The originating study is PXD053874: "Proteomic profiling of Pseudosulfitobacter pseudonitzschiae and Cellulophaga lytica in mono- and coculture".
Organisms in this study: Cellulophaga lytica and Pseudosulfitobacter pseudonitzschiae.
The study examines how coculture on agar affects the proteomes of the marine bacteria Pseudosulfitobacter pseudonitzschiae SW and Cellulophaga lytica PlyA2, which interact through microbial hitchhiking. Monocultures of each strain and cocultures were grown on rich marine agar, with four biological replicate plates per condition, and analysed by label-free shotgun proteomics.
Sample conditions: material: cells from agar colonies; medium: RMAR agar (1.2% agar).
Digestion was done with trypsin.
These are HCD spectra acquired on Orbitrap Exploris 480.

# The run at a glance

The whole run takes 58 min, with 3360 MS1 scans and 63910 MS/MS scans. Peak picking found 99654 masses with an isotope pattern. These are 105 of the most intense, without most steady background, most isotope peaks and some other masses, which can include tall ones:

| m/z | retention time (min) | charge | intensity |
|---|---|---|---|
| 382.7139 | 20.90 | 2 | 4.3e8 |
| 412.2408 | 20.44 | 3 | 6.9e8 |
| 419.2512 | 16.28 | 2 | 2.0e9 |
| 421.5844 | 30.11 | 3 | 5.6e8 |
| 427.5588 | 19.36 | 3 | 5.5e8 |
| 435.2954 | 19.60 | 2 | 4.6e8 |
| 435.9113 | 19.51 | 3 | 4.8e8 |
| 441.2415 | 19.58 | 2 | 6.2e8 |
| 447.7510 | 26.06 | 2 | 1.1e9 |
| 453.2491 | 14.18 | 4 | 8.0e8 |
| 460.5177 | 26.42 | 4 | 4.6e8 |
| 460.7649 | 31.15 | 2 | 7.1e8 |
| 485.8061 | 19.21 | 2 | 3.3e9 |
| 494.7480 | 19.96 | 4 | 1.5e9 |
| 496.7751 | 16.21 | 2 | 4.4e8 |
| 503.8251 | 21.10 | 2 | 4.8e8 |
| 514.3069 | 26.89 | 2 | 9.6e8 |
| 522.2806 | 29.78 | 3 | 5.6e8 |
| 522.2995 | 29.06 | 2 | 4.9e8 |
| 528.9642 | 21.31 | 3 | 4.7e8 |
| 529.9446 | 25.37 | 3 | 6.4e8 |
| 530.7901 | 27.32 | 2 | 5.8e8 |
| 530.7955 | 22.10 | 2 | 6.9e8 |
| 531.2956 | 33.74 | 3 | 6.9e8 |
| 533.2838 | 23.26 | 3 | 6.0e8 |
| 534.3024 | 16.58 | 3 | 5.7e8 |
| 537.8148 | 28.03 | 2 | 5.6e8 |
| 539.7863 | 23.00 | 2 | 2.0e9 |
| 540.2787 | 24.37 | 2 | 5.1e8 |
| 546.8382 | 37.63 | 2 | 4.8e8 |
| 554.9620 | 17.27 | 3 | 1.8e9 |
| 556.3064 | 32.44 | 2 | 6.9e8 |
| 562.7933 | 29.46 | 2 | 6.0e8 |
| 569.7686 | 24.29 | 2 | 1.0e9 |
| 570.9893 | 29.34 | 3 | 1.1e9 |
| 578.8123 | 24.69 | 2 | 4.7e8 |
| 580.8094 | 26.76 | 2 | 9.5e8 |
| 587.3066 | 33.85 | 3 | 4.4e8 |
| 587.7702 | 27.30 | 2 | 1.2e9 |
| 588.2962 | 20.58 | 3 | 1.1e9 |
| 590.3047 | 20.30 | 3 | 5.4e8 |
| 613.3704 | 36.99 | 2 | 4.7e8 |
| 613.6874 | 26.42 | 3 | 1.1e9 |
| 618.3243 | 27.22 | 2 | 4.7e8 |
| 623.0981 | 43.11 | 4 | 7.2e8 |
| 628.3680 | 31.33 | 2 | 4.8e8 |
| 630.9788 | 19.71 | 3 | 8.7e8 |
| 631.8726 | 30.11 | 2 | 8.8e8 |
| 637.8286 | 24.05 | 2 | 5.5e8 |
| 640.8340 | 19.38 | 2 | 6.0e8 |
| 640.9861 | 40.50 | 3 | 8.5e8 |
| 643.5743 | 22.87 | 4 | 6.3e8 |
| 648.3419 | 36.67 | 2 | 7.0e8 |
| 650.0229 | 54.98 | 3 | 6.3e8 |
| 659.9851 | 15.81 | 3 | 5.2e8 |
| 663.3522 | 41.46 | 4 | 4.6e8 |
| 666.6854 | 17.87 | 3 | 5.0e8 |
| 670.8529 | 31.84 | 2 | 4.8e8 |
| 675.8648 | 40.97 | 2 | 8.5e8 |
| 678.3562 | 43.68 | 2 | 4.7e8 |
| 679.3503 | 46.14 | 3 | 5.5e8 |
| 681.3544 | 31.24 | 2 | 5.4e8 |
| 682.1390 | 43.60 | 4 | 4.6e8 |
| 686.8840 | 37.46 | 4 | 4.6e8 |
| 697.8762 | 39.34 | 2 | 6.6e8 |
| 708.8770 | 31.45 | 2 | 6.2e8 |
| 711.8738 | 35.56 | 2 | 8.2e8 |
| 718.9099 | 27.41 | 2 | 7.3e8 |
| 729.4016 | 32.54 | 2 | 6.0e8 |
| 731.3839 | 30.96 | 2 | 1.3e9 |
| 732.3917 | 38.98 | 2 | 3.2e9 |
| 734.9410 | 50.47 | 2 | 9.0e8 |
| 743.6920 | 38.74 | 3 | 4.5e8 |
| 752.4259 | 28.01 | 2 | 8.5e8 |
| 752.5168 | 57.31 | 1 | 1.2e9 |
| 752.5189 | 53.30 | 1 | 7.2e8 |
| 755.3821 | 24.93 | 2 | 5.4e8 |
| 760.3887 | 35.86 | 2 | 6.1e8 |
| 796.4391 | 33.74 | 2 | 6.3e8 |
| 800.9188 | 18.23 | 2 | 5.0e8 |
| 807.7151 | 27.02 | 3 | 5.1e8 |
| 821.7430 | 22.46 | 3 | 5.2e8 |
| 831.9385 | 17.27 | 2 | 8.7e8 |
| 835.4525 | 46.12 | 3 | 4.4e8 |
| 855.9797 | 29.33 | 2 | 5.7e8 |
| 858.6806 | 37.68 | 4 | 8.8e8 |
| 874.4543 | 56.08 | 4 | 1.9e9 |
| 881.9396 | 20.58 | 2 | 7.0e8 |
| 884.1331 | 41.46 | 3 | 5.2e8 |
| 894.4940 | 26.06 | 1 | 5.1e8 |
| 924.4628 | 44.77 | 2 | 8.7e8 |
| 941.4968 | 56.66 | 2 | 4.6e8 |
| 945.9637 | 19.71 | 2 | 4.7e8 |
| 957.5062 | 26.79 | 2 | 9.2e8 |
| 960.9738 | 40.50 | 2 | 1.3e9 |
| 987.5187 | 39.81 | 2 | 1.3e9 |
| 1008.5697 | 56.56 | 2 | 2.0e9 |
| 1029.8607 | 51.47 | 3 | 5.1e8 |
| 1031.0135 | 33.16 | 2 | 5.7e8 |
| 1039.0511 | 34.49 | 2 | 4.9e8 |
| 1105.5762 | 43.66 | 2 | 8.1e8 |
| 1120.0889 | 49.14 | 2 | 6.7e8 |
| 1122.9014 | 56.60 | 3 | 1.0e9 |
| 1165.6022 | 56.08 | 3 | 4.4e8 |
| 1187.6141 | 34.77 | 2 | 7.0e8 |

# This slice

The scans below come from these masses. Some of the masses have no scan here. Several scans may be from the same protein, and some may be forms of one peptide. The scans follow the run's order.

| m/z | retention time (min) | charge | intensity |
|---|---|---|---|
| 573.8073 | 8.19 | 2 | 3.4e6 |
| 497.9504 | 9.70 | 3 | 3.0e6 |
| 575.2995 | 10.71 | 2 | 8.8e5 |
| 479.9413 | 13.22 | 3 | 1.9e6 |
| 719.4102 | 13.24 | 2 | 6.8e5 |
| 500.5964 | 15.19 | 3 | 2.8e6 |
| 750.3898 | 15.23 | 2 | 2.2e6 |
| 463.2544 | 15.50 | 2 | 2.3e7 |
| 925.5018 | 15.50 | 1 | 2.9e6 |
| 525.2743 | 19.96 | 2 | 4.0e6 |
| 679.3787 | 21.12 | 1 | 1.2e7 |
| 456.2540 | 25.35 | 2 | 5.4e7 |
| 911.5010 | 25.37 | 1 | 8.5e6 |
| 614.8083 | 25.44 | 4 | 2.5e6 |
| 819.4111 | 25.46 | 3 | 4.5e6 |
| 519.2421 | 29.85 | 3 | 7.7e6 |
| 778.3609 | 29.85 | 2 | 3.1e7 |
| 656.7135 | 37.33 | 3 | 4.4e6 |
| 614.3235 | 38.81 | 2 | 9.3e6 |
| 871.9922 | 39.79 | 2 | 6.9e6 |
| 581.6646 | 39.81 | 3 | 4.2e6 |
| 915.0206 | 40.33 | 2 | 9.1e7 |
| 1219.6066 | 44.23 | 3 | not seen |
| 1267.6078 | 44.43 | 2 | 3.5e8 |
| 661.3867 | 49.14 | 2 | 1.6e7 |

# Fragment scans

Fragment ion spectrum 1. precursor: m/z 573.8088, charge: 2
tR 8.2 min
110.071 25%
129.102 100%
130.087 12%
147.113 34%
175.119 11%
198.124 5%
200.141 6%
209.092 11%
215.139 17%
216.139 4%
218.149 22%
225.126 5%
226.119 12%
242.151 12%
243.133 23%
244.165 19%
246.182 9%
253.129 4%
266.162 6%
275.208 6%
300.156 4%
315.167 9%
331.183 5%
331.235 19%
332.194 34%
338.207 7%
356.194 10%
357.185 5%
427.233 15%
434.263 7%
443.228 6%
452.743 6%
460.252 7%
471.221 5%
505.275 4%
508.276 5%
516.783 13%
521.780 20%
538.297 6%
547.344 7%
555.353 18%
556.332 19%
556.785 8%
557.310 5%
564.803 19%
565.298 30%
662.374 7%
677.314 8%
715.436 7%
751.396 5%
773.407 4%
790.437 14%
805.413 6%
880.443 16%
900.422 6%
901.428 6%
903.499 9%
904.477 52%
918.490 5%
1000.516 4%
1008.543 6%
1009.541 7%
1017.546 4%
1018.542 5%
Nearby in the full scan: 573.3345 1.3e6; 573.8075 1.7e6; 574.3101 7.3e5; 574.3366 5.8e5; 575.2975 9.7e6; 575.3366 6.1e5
Top hit: NKNQDLSTVK [secure, 99%]
From: Uncharacterized protein (Celly_0103, F0RFX8)
Labelled peaks: 129.102 y1-H2O, 130.087 y1-NH3, 147.113 y1, 226.119 b2-NH3, 246.182 y2, 357.185 b3, 434.263 y4, 452.743 y8 2+, 471.221 internal NQDL, 508.276 y9-NH3 2+, 516.783 y9 2+, 547.344 y5, 564.803 prec-H2O 2+, 565.298 prec-NH3 2+, 662.374 y6, 773.407 y7-NH3, 790.437 y7, 901.428 b8, 904.477 y8, 1000.516 b9

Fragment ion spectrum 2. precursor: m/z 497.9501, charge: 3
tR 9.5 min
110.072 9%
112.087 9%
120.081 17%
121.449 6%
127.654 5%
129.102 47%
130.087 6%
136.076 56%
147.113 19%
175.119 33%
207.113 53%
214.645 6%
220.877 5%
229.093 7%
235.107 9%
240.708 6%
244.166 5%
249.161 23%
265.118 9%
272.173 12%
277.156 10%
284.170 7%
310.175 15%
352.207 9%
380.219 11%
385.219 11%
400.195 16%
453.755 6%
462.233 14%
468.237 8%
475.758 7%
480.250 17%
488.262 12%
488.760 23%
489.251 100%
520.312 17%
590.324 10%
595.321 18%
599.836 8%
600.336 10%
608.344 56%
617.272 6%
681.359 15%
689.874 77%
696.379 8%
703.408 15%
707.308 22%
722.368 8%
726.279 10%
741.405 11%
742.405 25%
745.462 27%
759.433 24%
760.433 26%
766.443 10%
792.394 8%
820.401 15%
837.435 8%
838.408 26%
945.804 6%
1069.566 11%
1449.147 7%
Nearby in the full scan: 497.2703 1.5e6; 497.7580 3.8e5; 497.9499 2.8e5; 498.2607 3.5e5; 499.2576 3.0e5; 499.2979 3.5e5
Top hit: IYNNNKPKPIYK [secure, 98%]
From: Uncharacterized protein (Celly_0103, F0RFX8)
Labelled peaks: 129.102 y1-H2O, 130.087 y1-NH3, 136.076 Imm-Y, 147.113 y1, 249.161 a2, 277.156 b2, 310.175 y2, 520.312 y4, 599.836 y10-NH3 2+, 600.336 y10-NH3 2+ iso1, 608.344 y10 2+, 681.359 y11-NH3 2+, 689.874 y11 2+, 745.462 y6, 1069.566 b9
Probably mixed in: RQDGSYIR, charge 2, m/z 497.76; its peaks: 175.119 y1, 400.195 b3, 595.321 y5, 707.308 b6, 838.408 y7

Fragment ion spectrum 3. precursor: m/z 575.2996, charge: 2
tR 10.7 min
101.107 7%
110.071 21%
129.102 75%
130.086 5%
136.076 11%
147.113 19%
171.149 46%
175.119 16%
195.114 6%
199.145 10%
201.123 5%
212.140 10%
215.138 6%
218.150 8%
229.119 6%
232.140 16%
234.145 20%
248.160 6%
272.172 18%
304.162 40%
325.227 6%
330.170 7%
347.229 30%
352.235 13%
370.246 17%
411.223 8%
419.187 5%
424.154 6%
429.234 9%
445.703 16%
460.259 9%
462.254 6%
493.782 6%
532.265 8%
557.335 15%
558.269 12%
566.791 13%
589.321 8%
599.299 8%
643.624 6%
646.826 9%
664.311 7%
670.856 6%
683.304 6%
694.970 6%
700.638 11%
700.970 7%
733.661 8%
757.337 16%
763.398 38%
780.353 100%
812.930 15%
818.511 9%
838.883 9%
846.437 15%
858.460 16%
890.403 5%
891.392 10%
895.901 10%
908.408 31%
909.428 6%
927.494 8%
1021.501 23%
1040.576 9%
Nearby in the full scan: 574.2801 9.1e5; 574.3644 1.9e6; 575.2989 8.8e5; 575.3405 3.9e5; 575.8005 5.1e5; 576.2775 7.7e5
Top hit: KLQPTYDER [secure, 99%]
From: Nitrilase (Celly_0836, F0RCY1)
Labelled peaks: 101.107 a1, 136.076 Imm-Y, 175.119 y1, 304.162 y2, 352.235 b3-H2O, 370.246 b3, 419.187 y3, 445.703 y7-H2O 2+, 566.791 prec-NH3 2+, 683.304 y5, 780.353 y6, 846.437 b7, 890.403 y7-H2O, 891.392 y7-NH3, 908.408 y7, 1021.501 y8

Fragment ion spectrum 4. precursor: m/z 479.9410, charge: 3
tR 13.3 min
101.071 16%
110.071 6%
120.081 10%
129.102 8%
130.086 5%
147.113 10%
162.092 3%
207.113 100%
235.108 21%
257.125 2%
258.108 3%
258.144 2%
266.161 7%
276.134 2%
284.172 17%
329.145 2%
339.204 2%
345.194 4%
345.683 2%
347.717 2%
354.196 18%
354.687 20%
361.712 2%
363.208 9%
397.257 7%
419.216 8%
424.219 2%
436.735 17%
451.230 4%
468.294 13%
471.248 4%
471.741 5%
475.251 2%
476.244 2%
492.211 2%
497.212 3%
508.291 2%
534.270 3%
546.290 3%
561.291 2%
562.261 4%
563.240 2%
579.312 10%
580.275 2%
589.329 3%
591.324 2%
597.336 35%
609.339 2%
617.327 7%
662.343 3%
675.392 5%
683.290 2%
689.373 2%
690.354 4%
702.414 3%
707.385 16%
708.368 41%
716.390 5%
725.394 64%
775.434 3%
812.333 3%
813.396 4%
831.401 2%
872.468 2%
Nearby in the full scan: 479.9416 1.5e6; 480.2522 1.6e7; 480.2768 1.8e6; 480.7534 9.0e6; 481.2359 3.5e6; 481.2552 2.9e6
Top hit: KIEHTIVAAAEQK [probable, 90%]
From: Nitrilase (Celly_0836, F0RCY1)
Labelled peaks: 101.071 Imm-Q, 110.071 Imm-H, 129.102 y1-H2O, 130.086 y1-NH3, 147.113 y1, 258.144 y2-NH3, 361.712 b6 2+, 475.251 y4, 508.291 b4, 546.290 y5, 591.324 b5-H2O, 609.339 b5, 617.327 y6, 716.390 y7
Probably mixed in: SFQEALHK, charge 2, m/z 480.25; its peaks: 235.108 b2, 284.172 y2, 397.257 y3, 468.294 y4, 492.211 b4, 597.336 y5, 725.394 y6, 813.396 b7, 872.468 y7

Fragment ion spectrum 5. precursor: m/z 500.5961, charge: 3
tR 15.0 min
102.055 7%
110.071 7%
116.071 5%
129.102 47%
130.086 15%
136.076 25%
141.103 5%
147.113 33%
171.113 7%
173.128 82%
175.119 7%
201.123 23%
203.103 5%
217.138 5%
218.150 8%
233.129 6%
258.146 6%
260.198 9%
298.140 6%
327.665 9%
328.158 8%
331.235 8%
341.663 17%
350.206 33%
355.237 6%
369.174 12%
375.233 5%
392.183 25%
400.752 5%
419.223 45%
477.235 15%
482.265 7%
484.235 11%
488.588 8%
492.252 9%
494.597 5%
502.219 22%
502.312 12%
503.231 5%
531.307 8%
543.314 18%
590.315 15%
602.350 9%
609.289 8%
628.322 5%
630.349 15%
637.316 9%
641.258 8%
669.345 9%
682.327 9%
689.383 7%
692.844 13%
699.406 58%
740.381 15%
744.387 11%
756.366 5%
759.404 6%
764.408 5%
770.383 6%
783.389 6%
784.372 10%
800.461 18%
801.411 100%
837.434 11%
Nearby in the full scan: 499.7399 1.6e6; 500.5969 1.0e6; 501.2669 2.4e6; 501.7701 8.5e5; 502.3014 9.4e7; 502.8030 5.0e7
Top hit: GSKDNPTTPAEALAK [secure, 99%]
From: Uncharacterized protein (Celly_0103, F0RFX8)
Labelled peaks: 102.055 Imm-E, 129.102 y1-H2O, 130.086 y1-NH3, 147.113 y1, 201.123 y2-NH3, 218.150 y2, 298.140 internal PAE, 331.235 y3, 341.663 b7-H2O 2+, 350.206 y7 2+, 369.174 internal PAEA, 392.183 b8-H2O 2+, 494.597 prec-H2O 3+, 502.219 b5, 531.307 y5, 602.350 y6, 669.345 y13-H2O 2+, 682.327 b7-H2O, 699.406 y7, 800.461 y8
Probably mixed in: SLGNSPDALK, charge 2, m/z 501.27; its peaks: 258.146 b3, 260.198 y2, 543.314 y5, 630.349 y6, 744.387 y7, 801.411 y8

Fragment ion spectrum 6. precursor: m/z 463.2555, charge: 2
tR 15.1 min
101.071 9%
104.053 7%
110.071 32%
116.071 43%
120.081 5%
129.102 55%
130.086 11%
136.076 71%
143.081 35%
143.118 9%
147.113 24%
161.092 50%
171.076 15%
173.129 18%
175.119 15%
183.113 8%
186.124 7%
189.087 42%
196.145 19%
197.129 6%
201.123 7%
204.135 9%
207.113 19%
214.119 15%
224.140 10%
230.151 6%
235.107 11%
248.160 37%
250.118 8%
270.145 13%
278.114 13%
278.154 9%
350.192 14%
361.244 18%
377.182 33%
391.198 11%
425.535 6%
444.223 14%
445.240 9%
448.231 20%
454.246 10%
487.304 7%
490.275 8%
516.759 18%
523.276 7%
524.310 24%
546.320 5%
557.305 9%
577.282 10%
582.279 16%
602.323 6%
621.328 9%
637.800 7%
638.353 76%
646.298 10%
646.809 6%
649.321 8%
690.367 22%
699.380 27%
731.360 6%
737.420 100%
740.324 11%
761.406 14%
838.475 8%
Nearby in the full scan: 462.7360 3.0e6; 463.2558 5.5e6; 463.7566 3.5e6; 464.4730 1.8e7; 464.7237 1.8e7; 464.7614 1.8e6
Top hit: STVNYITK [secure, 99%]
From: Nitric oxide dioxygenase (Celly_1376, F0RHT9)
Labelled peaks: 129.102 y1-H2O, 130.086 y1-NH3, 136.076 Imm-Y, 147.113 y1, 161.092 a2, 171.076 b2-H2O, 173.129 internal TV-CO, 183.113 internal TV-H2O, 186.124 internal VN-CO, 189.087 b2, 201.123 internal TV, 214.119 internal VN, 230.151 y2-H2O, 248.160 y2, 250.118 internal NY-CO, 270.145 b3-H2O, 278.114 internal NY, 361.244 y3, 377.182 internal VNY, 391.198 internal NYI, 454.246 prec-H2O 2+, 524.310 y4, 621.328 y5-NH3, 638.353 y5, 737.420 y6, 838.475 y7

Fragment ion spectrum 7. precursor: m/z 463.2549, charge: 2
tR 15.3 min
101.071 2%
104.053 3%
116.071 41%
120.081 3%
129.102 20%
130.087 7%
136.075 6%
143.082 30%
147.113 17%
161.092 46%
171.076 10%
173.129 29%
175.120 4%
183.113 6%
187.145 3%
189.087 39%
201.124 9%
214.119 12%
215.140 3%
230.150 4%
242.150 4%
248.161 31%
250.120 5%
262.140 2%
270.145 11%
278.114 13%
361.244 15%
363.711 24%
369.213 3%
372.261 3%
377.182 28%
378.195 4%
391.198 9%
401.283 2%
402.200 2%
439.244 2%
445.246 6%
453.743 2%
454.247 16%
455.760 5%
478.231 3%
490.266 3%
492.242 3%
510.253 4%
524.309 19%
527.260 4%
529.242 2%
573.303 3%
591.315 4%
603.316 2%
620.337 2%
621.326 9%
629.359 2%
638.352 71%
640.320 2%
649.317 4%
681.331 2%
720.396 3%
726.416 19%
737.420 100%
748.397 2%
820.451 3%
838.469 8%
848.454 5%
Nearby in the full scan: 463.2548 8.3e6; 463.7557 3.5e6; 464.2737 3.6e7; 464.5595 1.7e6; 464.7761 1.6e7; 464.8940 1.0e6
The same precursor as scan 6 and at about the same time. The peaks in common include scan 6's b2, y1, y2, y3, y4, y5, y6 and y7.
Top hit: STVNYITK [secure, 99%]
From: Nitric oxide dioxygenase (Celly_1376, F0RHT9)
Labelled peaks: 129.102 y1-H2O, 130.087 y1-NH3, 136.075 Imm-Y, 147.113 y1, 161.092 a2, 171.076 b2-H2O, 173.129 internal TV-CO, 183.113 internal TV-H2O, 187.145 internal IT-CO, 189.087 b2, 201.124 internal TV, 214.119 internal VN, 215.140 internal IT, 230.150 y2-H2O, 248.161 y2, 250.120 internal NY-CO, 270.145 b3-H2O, 278.114 internal NY, 361.244 y3, 369.213 y6 2+, 377.182 internal VNY, 391.198 internal NYI, 402.200 b4, 454.247 prec-H2O 2+, 478.231 internal TVNY, 490.266 internal VNYI, 492.242 internal NYIT, 524.309 y4, 620.337 y5-H2O, 621.326 y5-NH3, 638.352 y5, 720.396 y6-NH3, 737.420 y6, 820.451 y7-H2O, 838.469 y7

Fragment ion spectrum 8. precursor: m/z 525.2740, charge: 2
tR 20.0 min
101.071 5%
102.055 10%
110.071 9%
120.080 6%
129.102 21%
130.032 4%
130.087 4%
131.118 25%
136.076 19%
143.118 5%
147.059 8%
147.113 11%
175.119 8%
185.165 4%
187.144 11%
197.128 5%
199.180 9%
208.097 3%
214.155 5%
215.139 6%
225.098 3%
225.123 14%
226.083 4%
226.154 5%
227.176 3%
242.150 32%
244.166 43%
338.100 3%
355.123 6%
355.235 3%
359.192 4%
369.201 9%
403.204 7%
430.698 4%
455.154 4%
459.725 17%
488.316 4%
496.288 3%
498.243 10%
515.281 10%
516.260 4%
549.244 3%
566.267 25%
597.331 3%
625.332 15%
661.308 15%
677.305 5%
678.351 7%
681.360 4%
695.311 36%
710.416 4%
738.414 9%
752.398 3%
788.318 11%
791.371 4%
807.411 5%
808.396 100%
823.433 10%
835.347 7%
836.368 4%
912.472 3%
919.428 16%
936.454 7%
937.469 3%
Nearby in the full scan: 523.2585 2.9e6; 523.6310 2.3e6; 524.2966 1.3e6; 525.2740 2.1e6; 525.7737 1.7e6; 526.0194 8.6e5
Top hit: LQLEYNNR [secure, 99%]
From: Nitric oxide dioxygenase (Celly_1376, F0RHT9)
Labelled peaks: 101.071 Imm-Q, 102.055 Imm-E, 136.076 Imm-Y, 175.119 y1, 214.155 a2, 225.123 b2-NH3, 242.150 b2, 355.235 b3, 403.204 y3, 459.725 y7-H2O 2+, 549.244 y4-NH3, 566.267 y4, 677.305 y5-H2O, 695.311 y5, 791.371 y6-NH3, 808.396 y6, 919.428 y7-NH3, 936.454 y7

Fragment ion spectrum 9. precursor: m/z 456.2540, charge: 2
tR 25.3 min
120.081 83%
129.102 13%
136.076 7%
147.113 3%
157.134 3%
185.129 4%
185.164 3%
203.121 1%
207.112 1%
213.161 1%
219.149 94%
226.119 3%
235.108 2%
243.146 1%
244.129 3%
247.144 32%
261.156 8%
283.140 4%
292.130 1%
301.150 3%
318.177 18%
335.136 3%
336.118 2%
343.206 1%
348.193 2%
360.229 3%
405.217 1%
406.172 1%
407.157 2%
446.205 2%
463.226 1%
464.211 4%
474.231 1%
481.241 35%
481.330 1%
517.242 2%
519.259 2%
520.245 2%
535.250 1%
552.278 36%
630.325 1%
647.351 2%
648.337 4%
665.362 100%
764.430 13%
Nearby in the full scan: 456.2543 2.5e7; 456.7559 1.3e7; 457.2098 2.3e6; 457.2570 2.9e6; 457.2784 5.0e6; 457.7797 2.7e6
Top hit: FVLAYGNK [secure, 99%]
From: Nitric oxide dioxygenase (Celly_1376, F0RHT9)
Labelled peaks: 120.081 Imm-F, 129.102 y1-H2O, 136.076 Imm-Y, 147.113 y1, 157.134 internal LA-CO, 185.129 internal LA, 185.164 internal VL-CO, 207.112 internal AY-CO, 213.161 internal VL, 219.149 a2, 235.108 internal AY, 243.146 y2-H2O, 244.129 y2-NH3, 247.144 b2, 261.156 y2, 292.130 internal AYG, 301.150 y3-NH3, 318.177 y3, 335.136 internal YGN, 348.193 internal LAY, 360.229 b3, 406.172 internal AYGN, 464.211 y4-NH3, 481.241 y4, 535.250 y5-NH3, 552.278 y5, 648.337 y6-NH3, 665.362 y6, 764.430 y7

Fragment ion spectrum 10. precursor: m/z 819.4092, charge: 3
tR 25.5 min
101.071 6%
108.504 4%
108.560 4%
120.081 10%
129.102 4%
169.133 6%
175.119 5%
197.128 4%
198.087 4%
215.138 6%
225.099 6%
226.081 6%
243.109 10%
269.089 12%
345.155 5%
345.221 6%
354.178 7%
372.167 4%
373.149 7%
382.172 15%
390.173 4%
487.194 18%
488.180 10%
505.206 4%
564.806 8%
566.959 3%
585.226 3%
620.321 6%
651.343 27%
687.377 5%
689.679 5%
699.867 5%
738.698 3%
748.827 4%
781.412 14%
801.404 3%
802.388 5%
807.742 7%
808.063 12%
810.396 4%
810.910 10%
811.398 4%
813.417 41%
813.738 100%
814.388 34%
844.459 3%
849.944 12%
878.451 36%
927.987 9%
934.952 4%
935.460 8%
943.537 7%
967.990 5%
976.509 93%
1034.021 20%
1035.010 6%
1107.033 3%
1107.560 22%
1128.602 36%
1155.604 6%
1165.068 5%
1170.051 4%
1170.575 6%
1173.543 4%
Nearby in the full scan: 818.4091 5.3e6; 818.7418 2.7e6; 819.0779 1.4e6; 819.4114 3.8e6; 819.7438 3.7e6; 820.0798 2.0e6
Top hit: QNFDPVGHYSRPDVTNLQVNR [secure, 99%]
From: Nitrilase (Celly_0836, F0RCY1)
Labelled peaks: 101.071 a1, 120.081 Imm-F, 169.133 internal PV-CO, 175.119 y1, 197.128 internal PV, 225.099 b2-H2O, 226.081 b2-NH3, 243.109 b2, 372.167 b3-H2O, 373.149 b3-NH3, 390.173 b3, 487.194 b4-H2O, 488.180 b4-NH3, 505.206 b4, 585.226 b5-NH3, 699.867 y12 2+, 748.827 b13-NH3 2+, 781.412 y13 2+, 813.417 prec-H2O 3+, 813.738 prec-NH3 3+, 844.459 y7, 849.944 y14 2+, 878.451 y15 2+, 927.987 y16 2+, 943.537 y8, 967.990 y17-NH3 2+, 976.509 y17 2+, 1034.021 y18 2+, 1035.010 b18 2+, 1107.560 y19 2+, 1155.604 y10

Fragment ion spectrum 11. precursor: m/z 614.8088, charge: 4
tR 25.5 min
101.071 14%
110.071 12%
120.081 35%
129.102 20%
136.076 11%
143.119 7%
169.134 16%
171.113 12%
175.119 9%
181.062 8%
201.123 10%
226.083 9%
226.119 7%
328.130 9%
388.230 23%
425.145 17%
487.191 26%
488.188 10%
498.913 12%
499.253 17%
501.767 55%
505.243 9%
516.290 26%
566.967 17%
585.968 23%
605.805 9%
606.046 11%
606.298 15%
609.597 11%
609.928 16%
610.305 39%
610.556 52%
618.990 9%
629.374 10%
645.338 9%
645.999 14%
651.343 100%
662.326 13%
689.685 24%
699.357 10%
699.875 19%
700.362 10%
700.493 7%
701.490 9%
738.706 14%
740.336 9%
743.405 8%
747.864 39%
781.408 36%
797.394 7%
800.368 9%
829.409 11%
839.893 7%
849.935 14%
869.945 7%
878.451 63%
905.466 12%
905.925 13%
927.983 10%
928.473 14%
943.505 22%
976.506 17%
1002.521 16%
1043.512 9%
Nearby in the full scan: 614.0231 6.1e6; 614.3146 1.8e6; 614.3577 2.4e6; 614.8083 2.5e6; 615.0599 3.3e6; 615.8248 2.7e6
Same neutral mass as scan 10, at another charge and at about the same time. Recurring here: scan 10's y1, y12 2+, y13 2+, y14 2+, y15 2+, y16 2+ and y17 2+.
Top hit: QNFDPVGHYSRPDVTNLQVNR [secure, 99%]
From: Nitrilase (Celly_0836, F0RCY1)
Labelled peaks: 101.071 a1, 110.071 Imm-H, 120.081 Imm-F, 136.076 Imm-Y, 175.119 y1, 201.123 internal VT, 226.083 b2-NH3, 388.230 y3, 487.191 b4-H2O, 516.290 y4, 566.967 y14 3+, 585.968 y15 3+, 610.305 prec-H2O 4+, 610.556 prec-NH3 4+, 618.990 y16 3+, 629.374 y5, 651.343 y17 3+, 689.685 y18 3+, 699.875 y12 2+, 738.706 y19 3+, 740.336 b7-H2O, 781.408 y13 2+, 849.935 y14 2+, 869.945 y15-NH3 2+, 878.451 y15 2+, 927.983 y16 2+, 976.506 y17 2+

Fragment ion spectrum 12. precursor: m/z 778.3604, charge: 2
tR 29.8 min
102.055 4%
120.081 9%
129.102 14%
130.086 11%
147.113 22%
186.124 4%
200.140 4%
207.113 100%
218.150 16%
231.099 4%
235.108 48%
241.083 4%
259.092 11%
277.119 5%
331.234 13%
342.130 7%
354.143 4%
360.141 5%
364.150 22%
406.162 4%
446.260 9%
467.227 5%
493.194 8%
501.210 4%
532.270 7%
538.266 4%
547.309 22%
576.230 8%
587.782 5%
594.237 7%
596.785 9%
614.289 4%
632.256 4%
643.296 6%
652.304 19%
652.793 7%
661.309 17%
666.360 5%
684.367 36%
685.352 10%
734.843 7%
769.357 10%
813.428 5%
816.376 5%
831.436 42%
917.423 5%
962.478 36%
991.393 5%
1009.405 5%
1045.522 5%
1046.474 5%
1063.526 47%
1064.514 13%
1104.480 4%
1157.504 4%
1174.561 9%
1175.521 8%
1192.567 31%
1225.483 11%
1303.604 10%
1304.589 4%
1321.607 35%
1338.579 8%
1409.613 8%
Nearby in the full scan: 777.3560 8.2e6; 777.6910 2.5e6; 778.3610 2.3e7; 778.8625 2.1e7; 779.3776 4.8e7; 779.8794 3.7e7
Top hit: SFEETMFHTDLAK [secure, 99%]
From: Nitric oxide dioxygenase (Celly_1376, F0RHT9)
Labelled peaks: 102.055 Imm-E, 120.081 Imm-F, 129.102 y1-H2O, 130.086 y1-NH3, 147.113 y1, 200.140 y2-H2O, 207.113 a2, 218.150 y2, 231.099 internal ET, 235.108 b2, 241.083 internal EE-H2O, 259.092 internal EE, 277.119 internal FE, 331.234 y3, 342.130 internal EET-H2O, 354.143 internal HTD, 360.141 internal EET, 364.150 b3, 406.162 internal FEE, 446.260 y4, 467.227 internal HTDL, 493.194 b4, 501.210 internal FHTD, 532.270 y9 2+, 547.309 y5, 576.230 b5-H2O, 587.782 y10-H2O 2+, 594.237 b5, 596.785 y10 2+, 652.304 y11-H2O 2+, 652.793 y11-NH3 2+, 661.309 y11 2+, 666.360 y6-H2O, 684.367 y6, 734.843 y12 2+, 769.357 prec-H2O 2+, 813.428 y7-H2O, 831.436 y7, 962.478 y8, 991.393 b8-H2O, 1009.405 b8, 1045.522 y9-H2O, 1063.526 y9, 1174.561 y10-H2O, 1192.567 y10, 1225.483 b10, 1303.604 y11-H2O, 1304.589 y11-NH3, 1321.607 y11, 1338.579 b11, 1409.613 b12

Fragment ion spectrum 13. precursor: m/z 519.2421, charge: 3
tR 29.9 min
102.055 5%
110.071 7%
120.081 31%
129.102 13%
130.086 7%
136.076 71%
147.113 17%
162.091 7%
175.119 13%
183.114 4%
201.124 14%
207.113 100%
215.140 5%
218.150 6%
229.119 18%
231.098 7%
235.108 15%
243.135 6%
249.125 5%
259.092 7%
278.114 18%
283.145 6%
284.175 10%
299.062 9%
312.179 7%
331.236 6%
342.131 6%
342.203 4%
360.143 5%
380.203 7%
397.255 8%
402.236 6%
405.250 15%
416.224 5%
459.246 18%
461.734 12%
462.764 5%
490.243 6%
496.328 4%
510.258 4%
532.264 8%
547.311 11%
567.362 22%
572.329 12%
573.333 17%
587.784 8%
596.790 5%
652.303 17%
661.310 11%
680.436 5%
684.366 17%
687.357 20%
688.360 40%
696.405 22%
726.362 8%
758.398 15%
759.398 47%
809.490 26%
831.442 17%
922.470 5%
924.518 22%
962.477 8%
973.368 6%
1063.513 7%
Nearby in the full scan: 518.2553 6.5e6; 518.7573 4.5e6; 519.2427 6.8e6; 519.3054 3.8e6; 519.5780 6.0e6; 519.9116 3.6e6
Same neutral mass as scan 12, in a different charge state and at about the same time. Recurring here: that scan's y5, y6, y7, y8, y9, y9 2+, y10 2+ and y11 2+.
Top hit: SFEETMFHTDLAK [secure, 99%]
From: Nitric oxide dioxygenase (Celly_1376, F0RHT9)
Labelled peaks: 102.055 Imm-E, 110.071 Imm-H, 120.081 Imm-F, 129.102 y1-H2O, 130.086 y1-NH3, 147.113 y1, 201.124 y2-NH3, 207.113 a2, 218.150 y2, 235.108 b2, 331.236 y3, 342.131 internal EET-H2O, 360.143 internal EET, 416.224 y7 2+, 532.264 y9 2+, 547.311 y5, 587.784 y10-H2O 2+, 596.790 y10 2+, 652.303 y11-H2O 2+, 661.310 y11 2+, 684.366 y6, 831.442 y7, 962.477 y8, 1063.513 y9

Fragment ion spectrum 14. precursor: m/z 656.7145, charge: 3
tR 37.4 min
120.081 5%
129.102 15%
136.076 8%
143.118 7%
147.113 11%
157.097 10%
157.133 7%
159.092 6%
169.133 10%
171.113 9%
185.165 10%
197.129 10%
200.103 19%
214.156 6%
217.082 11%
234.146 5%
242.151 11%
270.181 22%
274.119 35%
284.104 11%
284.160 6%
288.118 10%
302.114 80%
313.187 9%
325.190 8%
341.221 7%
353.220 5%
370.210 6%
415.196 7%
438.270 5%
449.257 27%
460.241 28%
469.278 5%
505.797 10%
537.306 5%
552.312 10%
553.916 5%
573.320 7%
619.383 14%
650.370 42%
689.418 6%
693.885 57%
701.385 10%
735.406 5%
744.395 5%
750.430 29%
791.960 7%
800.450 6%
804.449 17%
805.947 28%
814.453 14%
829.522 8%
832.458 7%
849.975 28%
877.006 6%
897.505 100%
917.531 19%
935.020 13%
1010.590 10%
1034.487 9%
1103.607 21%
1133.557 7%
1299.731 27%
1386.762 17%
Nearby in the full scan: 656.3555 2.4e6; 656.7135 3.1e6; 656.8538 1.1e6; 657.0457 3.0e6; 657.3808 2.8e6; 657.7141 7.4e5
Top hit: VGLAQISPVWLDKEATLK [secure, 99%]
From: Nitrilase (Celly_0836, F0RCY1)
Labelled peaks: 129.102 a2, 143.118 internal GL-CO, 147.113 y1, 157.097 b2, 159.092 Imm-W, 169.133 internal PV-CO, 171.113 internal GL, 197.129 internal PV, 200.103 internal AQ, 214.156 internal QI-CO, 242.151 internal QI, 270.181 b3, 284.160 internal SPV, 313.187 internal LAQ, 341.221 b4, 370.210 internal GLAQ, 469.278 b5, 552.312 y9 2+, 650.370 y11 2+, 689.418 y6, 693.885 y12 2+, 750.430 y13 2+, 804.449 y7, 805.947 y14-NH3 2+, 814.453 y14 2+, 849.975 y15 2+, 897.505 y16-H2O 2+, 917.531 y8, 935.020 y17 2+, 1103.607 y9, 1299.731 y11, 1386.762 y12
Probably mixed in: DWLPVQLPESK, charge 2, m/z 656.35; its peaks: 234.146 y2, 302.114 b2, 415.196 b3, 460.241 y4, 573.320 y5, 701.385 y6, 800.450 y7, 1010.590 y9

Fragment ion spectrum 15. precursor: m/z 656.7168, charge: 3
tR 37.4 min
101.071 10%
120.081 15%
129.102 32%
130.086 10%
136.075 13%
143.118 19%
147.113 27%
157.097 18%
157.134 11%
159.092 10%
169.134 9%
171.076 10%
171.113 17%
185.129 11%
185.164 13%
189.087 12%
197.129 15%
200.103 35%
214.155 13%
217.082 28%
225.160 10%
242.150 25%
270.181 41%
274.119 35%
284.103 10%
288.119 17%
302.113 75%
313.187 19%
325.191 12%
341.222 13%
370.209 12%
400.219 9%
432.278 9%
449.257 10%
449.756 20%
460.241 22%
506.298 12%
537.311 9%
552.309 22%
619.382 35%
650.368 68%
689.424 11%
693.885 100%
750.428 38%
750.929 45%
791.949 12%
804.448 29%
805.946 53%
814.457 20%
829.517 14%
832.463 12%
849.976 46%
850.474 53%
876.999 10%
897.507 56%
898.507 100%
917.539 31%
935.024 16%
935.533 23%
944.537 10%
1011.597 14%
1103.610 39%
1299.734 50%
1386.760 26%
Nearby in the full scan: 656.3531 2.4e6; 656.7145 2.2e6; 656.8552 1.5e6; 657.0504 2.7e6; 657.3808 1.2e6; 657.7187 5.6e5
The same precursor as scan 14 and at about the same time. Shared peaks include scan 14's y11, y11 2+, y12, y12 2+, y13 2+, y14 2+, y15 2+ and y17 2+.
Top hit: VGLAQISPVWLDKEATLK [probable, 90%]
From: Nitrilase (Celly_0836, F0RCY1)
Labelled peaks: 101.071 Imm-Q, 129.102 a2, 130.086 y1-NH3, 143.118 internal GL-CO, 147.113 y1, 157.097 b2, 157.134 internal LA-CO, 159.092 Imm-W, 169.134 internal PV-CO, 171.113 internal GL, 185.129 internal LA, 197.129 internal PV, 200.103 internal AQ, 214.155 internal QI-CO, 242.150 internal QI, 270.181 b3, 313.187 internal LAQ, 341.222 b4, 370.209 internal GLAQ, 400.219 internal AQIS, 432.278 y4, 552.309 y9 2+, 650.368 y11 2+, 689.424 y6, 693.885 y12 2+, 750.428 y13 2+, 750.929 y13 2+ iso1, 804.448 y7, 805.946 y14-NH3 2+, 814.457 y14 2+, 849.976 y15 2+, 850.474 y15 2+ iso1, 897.507 y16-H2O 2+, 917.539 y8, 935.024 y17 2+, 935.533 y17 2+ iso1, 1103.610 y9, 1299.734 y11, 1386.760 y12

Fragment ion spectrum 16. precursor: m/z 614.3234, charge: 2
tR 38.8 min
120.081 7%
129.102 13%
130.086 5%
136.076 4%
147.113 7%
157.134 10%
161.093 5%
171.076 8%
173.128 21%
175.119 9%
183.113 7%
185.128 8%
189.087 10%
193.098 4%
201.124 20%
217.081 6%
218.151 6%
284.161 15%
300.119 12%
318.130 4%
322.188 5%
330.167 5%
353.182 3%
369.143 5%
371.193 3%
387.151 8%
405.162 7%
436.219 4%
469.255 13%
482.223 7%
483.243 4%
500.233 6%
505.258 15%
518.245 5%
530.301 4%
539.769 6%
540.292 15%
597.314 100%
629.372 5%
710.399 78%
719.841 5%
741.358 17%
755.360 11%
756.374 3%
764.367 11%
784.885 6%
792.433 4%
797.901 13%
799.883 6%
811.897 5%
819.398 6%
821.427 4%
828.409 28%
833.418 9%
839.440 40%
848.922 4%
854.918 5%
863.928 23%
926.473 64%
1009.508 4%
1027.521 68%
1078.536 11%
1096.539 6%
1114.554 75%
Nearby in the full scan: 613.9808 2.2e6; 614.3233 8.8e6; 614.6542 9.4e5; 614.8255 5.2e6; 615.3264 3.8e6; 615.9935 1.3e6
Top hit: ISTSELGAFFR [secure, 99%]
From: Uncharacterized protein (Celly_0103, F0RFX8)
Labelled peaks: 120.081 Imm-F, 161.093 internal ST-CO, 171.076 internal ST-H2O, 173.128 a2, 175.119 y1, 183.113 b2-H2O, 189.087 internal ST, 201.124 b2, 217.081 internal SE, 284.161 b3-H2O, 300.119 internal TSE-H2O, 318.130 internal TSE, 322.188 y2, 330.167 internal SEL, 371.193 b4-H2O, 405.162 internal STSE, 469.255 y3, 500.233 b5-H2O, 505.258 y9-H2O 2+, 518.245 b5, 540.292 y4, 597.314 y5, 710.399 y6, 821.427 y7-H2O, 839.440 y7, 926.473 y8, 1009.508 y9-H2O, 1027.521 y9, 1096.539 y10-H2O, 1114.554 y10

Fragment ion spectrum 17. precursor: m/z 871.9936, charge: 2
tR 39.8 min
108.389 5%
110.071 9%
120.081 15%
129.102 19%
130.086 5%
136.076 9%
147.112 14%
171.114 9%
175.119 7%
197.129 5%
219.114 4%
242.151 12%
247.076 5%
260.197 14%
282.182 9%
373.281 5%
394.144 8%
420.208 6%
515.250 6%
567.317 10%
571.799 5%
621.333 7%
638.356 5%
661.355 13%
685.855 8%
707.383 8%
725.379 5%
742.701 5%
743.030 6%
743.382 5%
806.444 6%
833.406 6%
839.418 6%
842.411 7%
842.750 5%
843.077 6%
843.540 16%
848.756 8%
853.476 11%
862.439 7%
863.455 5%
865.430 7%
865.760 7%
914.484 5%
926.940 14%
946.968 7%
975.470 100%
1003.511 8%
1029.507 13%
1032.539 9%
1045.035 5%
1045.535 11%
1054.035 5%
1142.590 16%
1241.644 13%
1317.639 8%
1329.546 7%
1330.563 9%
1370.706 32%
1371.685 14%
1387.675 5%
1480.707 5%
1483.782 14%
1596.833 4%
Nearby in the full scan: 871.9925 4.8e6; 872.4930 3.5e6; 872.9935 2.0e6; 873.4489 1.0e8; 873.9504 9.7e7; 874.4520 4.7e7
Top hit: VALMLRDDDIVEILK [secure, 99%]
From: Uncharacterized protein (Celly_0103, F0RFX8)
Labelled peaks: 129.102 y1-H2O, 130.086 y1-NH3, 147.112 y1, 171.114 b2, 260.197 y2, 373.281 y3, 515.250 b9 2+, 571.799 b10 2+, 621.333 b11 2+, 685.855 b12 2+, 914.484 b8, 1029.507 b9, 1142.590 b10, 1241.644 b11, 1370.706 b12, 1483.782 b13

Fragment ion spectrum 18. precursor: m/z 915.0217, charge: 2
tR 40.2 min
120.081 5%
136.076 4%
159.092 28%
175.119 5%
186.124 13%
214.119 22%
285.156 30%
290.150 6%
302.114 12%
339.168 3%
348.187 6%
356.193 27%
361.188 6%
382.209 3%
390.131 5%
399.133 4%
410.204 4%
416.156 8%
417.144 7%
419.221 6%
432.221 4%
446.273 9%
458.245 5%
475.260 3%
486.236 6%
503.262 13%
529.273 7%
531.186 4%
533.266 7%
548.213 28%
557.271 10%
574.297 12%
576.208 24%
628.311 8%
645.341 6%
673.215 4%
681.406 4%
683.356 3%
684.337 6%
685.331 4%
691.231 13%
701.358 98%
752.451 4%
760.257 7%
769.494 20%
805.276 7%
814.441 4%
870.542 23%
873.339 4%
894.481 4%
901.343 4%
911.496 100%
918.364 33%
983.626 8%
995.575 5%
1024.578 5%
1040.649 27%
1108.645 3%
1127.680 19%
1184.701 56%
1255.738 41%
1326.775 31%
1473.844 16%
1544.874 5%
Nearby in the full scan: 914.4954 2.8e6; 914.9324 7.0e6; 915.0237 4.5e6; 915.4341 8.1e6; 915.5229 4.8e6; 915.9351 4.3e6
Top hit: NVAAFAAGSGITPIISIAR [secure, 99%]
From: Nitric oxide dioxygenase (Celly_1376, F0RHT9)
Labelled peaks: 120.081 Imm-F, 175.119 y1, 186.124 a2, 214.119 b2, 285.156 b3, 290.150 internal AAF, 339.168 b4-NH3, 356.193 b4, 361.188 internal AAFA, 446.273 y4, 486.236 b5-NH3, 503.262 b5, 557.271 b6-NH3, 574.297 b6, 628.311 b7-NH3, 645.341 b7, 685.331 b8-NH3, 769.494 y7, 870.542 y8, 983.626 y9, 1040.649 y10, 1127.680 y11, 1184.701 y12, 1255.738 y13, 1326.775 y14, 1473.844 y15, 1544.874 y16

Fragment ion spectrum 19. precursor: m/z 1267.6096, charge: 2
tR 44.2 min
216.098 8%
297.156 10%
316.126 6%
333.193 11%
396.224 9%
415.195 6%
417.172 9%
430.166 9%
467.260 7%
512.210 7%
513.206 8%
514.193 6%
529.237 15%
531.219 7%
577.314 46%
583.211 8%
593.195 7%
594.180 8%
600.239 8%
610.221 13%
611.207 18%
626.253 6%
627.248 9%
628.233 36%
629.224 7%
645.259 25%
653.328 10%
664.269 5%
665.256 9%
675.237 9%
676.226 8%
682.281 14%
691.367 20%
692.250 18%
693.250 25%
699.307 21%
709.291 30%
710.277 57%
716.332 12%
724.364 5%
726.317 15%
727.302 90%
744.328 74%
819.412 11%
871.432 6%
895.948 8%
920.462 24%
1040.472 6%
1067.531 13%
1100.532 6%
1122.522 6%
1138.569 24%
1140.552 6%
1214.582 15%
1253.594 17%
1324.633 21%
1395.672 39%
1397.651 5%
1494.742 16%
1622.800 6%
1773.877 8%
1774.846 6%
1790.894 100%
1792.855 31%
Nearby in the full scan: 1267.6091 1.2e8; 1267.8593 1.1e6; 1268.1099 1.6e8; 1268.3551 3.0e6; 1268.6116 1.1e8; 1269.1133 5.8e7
Top hit: none found

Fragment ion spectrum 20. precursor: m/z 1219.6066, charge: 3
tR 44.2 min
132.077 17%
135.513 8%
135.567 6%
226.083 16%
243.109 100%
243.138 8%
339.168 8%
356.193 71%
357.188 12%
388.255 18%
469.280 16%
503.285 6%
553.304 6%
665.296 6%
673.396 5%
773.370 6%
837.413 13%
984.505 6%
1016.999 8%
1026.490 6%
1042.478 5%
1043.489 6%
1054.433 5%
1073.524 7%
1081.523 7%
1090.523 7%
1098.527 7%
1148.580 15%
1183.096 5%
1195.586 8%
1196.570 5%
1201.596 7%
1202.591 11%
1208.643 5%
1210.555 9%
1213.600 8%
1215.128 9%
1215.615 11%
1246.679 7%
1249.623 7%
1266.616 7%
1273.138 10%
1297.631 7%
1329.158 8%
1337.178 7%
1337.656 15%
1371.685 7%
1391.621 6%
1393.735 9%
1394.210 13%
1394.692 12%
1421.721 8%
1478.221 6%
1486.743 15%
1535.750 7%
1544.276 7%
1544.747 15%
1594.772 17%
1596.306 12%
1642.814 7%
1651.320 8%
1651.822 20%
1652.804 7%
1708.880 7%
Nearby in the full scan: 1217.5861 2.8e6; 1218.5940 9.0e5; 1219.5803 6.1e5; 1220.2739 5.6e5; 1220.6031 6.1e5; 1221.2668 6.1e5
Top hit: NQILTDGEIEDGLILTC[+71.0371]QAHATTPTLKVDFDDV [probable, 90%]
From: Nitric oxide dioxygenase (Celly_1376, F0RHT9)
Labelled peaks: 226.083 b2-NH3, 243.109 b2, 339.168 b3-NH3, 356.193 b3, 469.280 b4, 553.304 b5-NH3, 837.413 y7, 984.505 b9, 1016.999 y18 2+, 1073.524 y19 2+, 1148.580 y10, 1195.586 b22-H2O 2+, 1210.555 b11-H2O, 1213.600 prec-H2O 3+, 1215.128 y22 2+, 1249.623 y11, 1337.178 y24 2+, 1421.721 y13, 1478.221 y27-NH3 2+, 1486.743 y27 2+, 1535.750 y28-NH3 2+, 1594.772 y29 2+, 1642.814 y30-NH3 2+, 1651.320 y30 2+, 1651.822 y30 2+ iso1, 1708.880 b16-NH3

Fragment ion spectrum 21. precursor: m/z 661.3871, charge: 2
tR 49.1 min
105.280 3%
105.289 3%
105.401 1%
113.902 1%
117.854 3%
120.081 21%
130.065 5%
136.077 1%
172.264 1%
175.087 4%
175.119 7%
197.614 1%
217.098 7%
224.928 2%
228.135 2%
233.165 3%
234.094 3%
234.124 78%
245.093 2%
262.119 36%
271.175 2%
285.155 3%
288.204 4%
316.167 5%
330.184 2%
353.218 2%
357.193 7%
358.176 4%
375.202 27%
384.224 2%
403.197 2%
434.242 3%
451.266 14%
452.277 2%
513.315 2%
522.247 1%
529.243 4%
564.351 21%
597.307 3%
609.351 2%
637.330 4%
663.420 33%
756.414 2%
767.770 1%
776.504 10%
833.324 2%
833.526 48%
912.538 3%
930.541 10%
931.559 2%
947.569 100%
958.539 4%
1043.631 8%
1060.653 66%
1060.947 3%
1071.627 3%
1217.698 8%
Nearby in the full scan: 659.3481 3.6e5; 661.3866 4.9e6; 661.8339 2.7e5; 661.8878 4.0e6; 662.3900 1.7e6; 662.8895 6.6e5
Top hit: NFLNGLVIYLR [secure, 99%]
From: Uncharacterized protein (Celly_0103, F0RFX8)
Labelled peaks: 120.081 Imm-F, 136.077 Imm-Y, 175.119 y1, 228.135 internal LN, 234.124 a2, 245.093 b2-NH3, 262.119 b2, 271.175 y2-NH3, 285.155 internal LNG, 288.204 y2, 357.193 b3-H2O, 358.176 b3-NH3, 375.202 b3, 384.224 internal NGLV, 434.242 y3-NH3, 451.266 y3, 529.243 b5-NH3, 564.351 y4, 663.420 y5, 776.504 y6, 833.526 y7, 930.541 y8-NH3, 947.569 y8, 1043.631 y9-NH3, 1060.653 y9

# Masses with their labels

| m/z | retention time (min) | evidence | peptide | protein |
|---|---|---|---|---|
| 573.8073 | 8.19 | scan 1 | NKNQDLSTVK | Uncharacterized protein (F0RFX8) |
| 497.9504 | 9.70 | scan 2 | IYNNNKPKPIYK | Uncharacterized protein (F0RFX8) |
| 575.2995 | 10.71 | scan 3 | KLQPTYDER | Nitrilase (F0RCY1) |
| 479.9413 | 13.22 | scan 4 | KIEHTIVAAAEQK | Nitrilase (F0RCY1) |
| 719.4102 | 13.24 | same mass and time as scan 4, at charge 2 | KIEHTIVAAAEQK | Nitrilase (F0RCY1) |
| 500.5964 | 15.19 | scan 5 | GSKDNPTTPAEALAK | Uncharacterized protein (F0RFX8) |
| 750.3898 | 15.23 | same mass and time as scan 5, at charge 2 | GSKDNPTTPAEALAK | Uncharacterized protein (F0RFX8) |
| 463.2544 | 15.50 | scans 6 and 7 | STVNYITK | Nitric oxide dioxygenase (F0RHT9) |
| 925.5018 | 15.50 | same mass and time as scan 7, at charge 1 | STVNYITK | Nitric oxide dioxygenase (F0RHT9) |
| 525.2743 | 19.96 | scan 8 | LQLEYNNR | Nitric oxide dioxygenase (F0RHT9) |
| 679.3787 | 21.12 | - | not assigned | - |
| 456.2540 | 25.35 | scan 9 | FVLAYGNK | Nitric oxide dioxygenase (F0RHT9) |
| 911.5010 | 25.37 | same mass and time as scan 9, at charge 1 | FVLAYGNK | Nitric oxide dioxygenase (F0RHT9) |
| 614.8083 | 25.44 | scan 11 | QNFDPVGHYSRPDVTNLQVNR | Nitrilase (F0RCY1) |
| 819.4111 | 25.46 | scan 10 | QNFDPVGHYSRPDVTNLQVNR | Nitrilase (F0RCY1) |
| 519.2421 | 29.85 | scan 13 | SFEETMFHTDLAK | Nitric oxide dioxygenase (F0RHT9) |
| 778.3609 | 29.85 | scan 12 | SFEETMFHTDLAK | Nitric oxide dioxygenase (F0RHT9) |
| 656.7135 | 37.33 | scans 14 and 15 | VGLAQISPVWLDKEATLK | Nitrilase (F0RCY1) |
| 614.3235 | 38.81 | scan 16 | ISTSELGAFFR | Uncharacterized protein (F0RFX8) |
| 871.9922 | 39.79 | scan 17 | VALMLRDDDIVEILK | Uncharacterized protein (F0RFX8) |
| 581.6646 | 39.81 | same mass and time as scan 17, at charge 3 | VALMLRDDDIVEILK | Uncharacterized protein (F0RFX8) |
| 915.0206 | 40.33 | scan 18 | NVAAFAAGSGITPIISIAR | Nitric oxide dioxygenase (F0RHT9) |
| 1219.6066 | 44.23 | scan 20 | NQILTDGEIEDGLILTC[+71.0371]QAHATTPTLKVDFDDV | Nitric oxide dioxygenase (F0RHT9) |
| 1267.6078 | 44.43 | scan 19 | not assigned | - |
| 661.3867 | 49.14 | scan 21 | NFLNGLVIYLR | Uncharacterized protein (F0RFX8) |

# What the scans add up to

- Scans 1, 2, 5, 16, 17 and 21: 6 peptides of Uncharacterized protein (Celly_0103, F0RFX8). These scans cover residues 12-26, 32-42, 59-84, 95-106 and 113-122 of its 128 residues.
- Scans 3, 4, 10, 11, 14 and 15: 4 peptides of Nitrilase (Celly_0836, F0RCY1). These scans cover residues 7-37, 136-144 and 286-306 of its 316 residues.
- Scans 6, 7, 8, 9, 12, 13, 18 and 20: 6 peptides of Nitric oxide dioxygenase (Celly_1376, F0RHT9). These scans cover residues 113-131, 142-170, 193-200 and 317-349 of its 349 residues.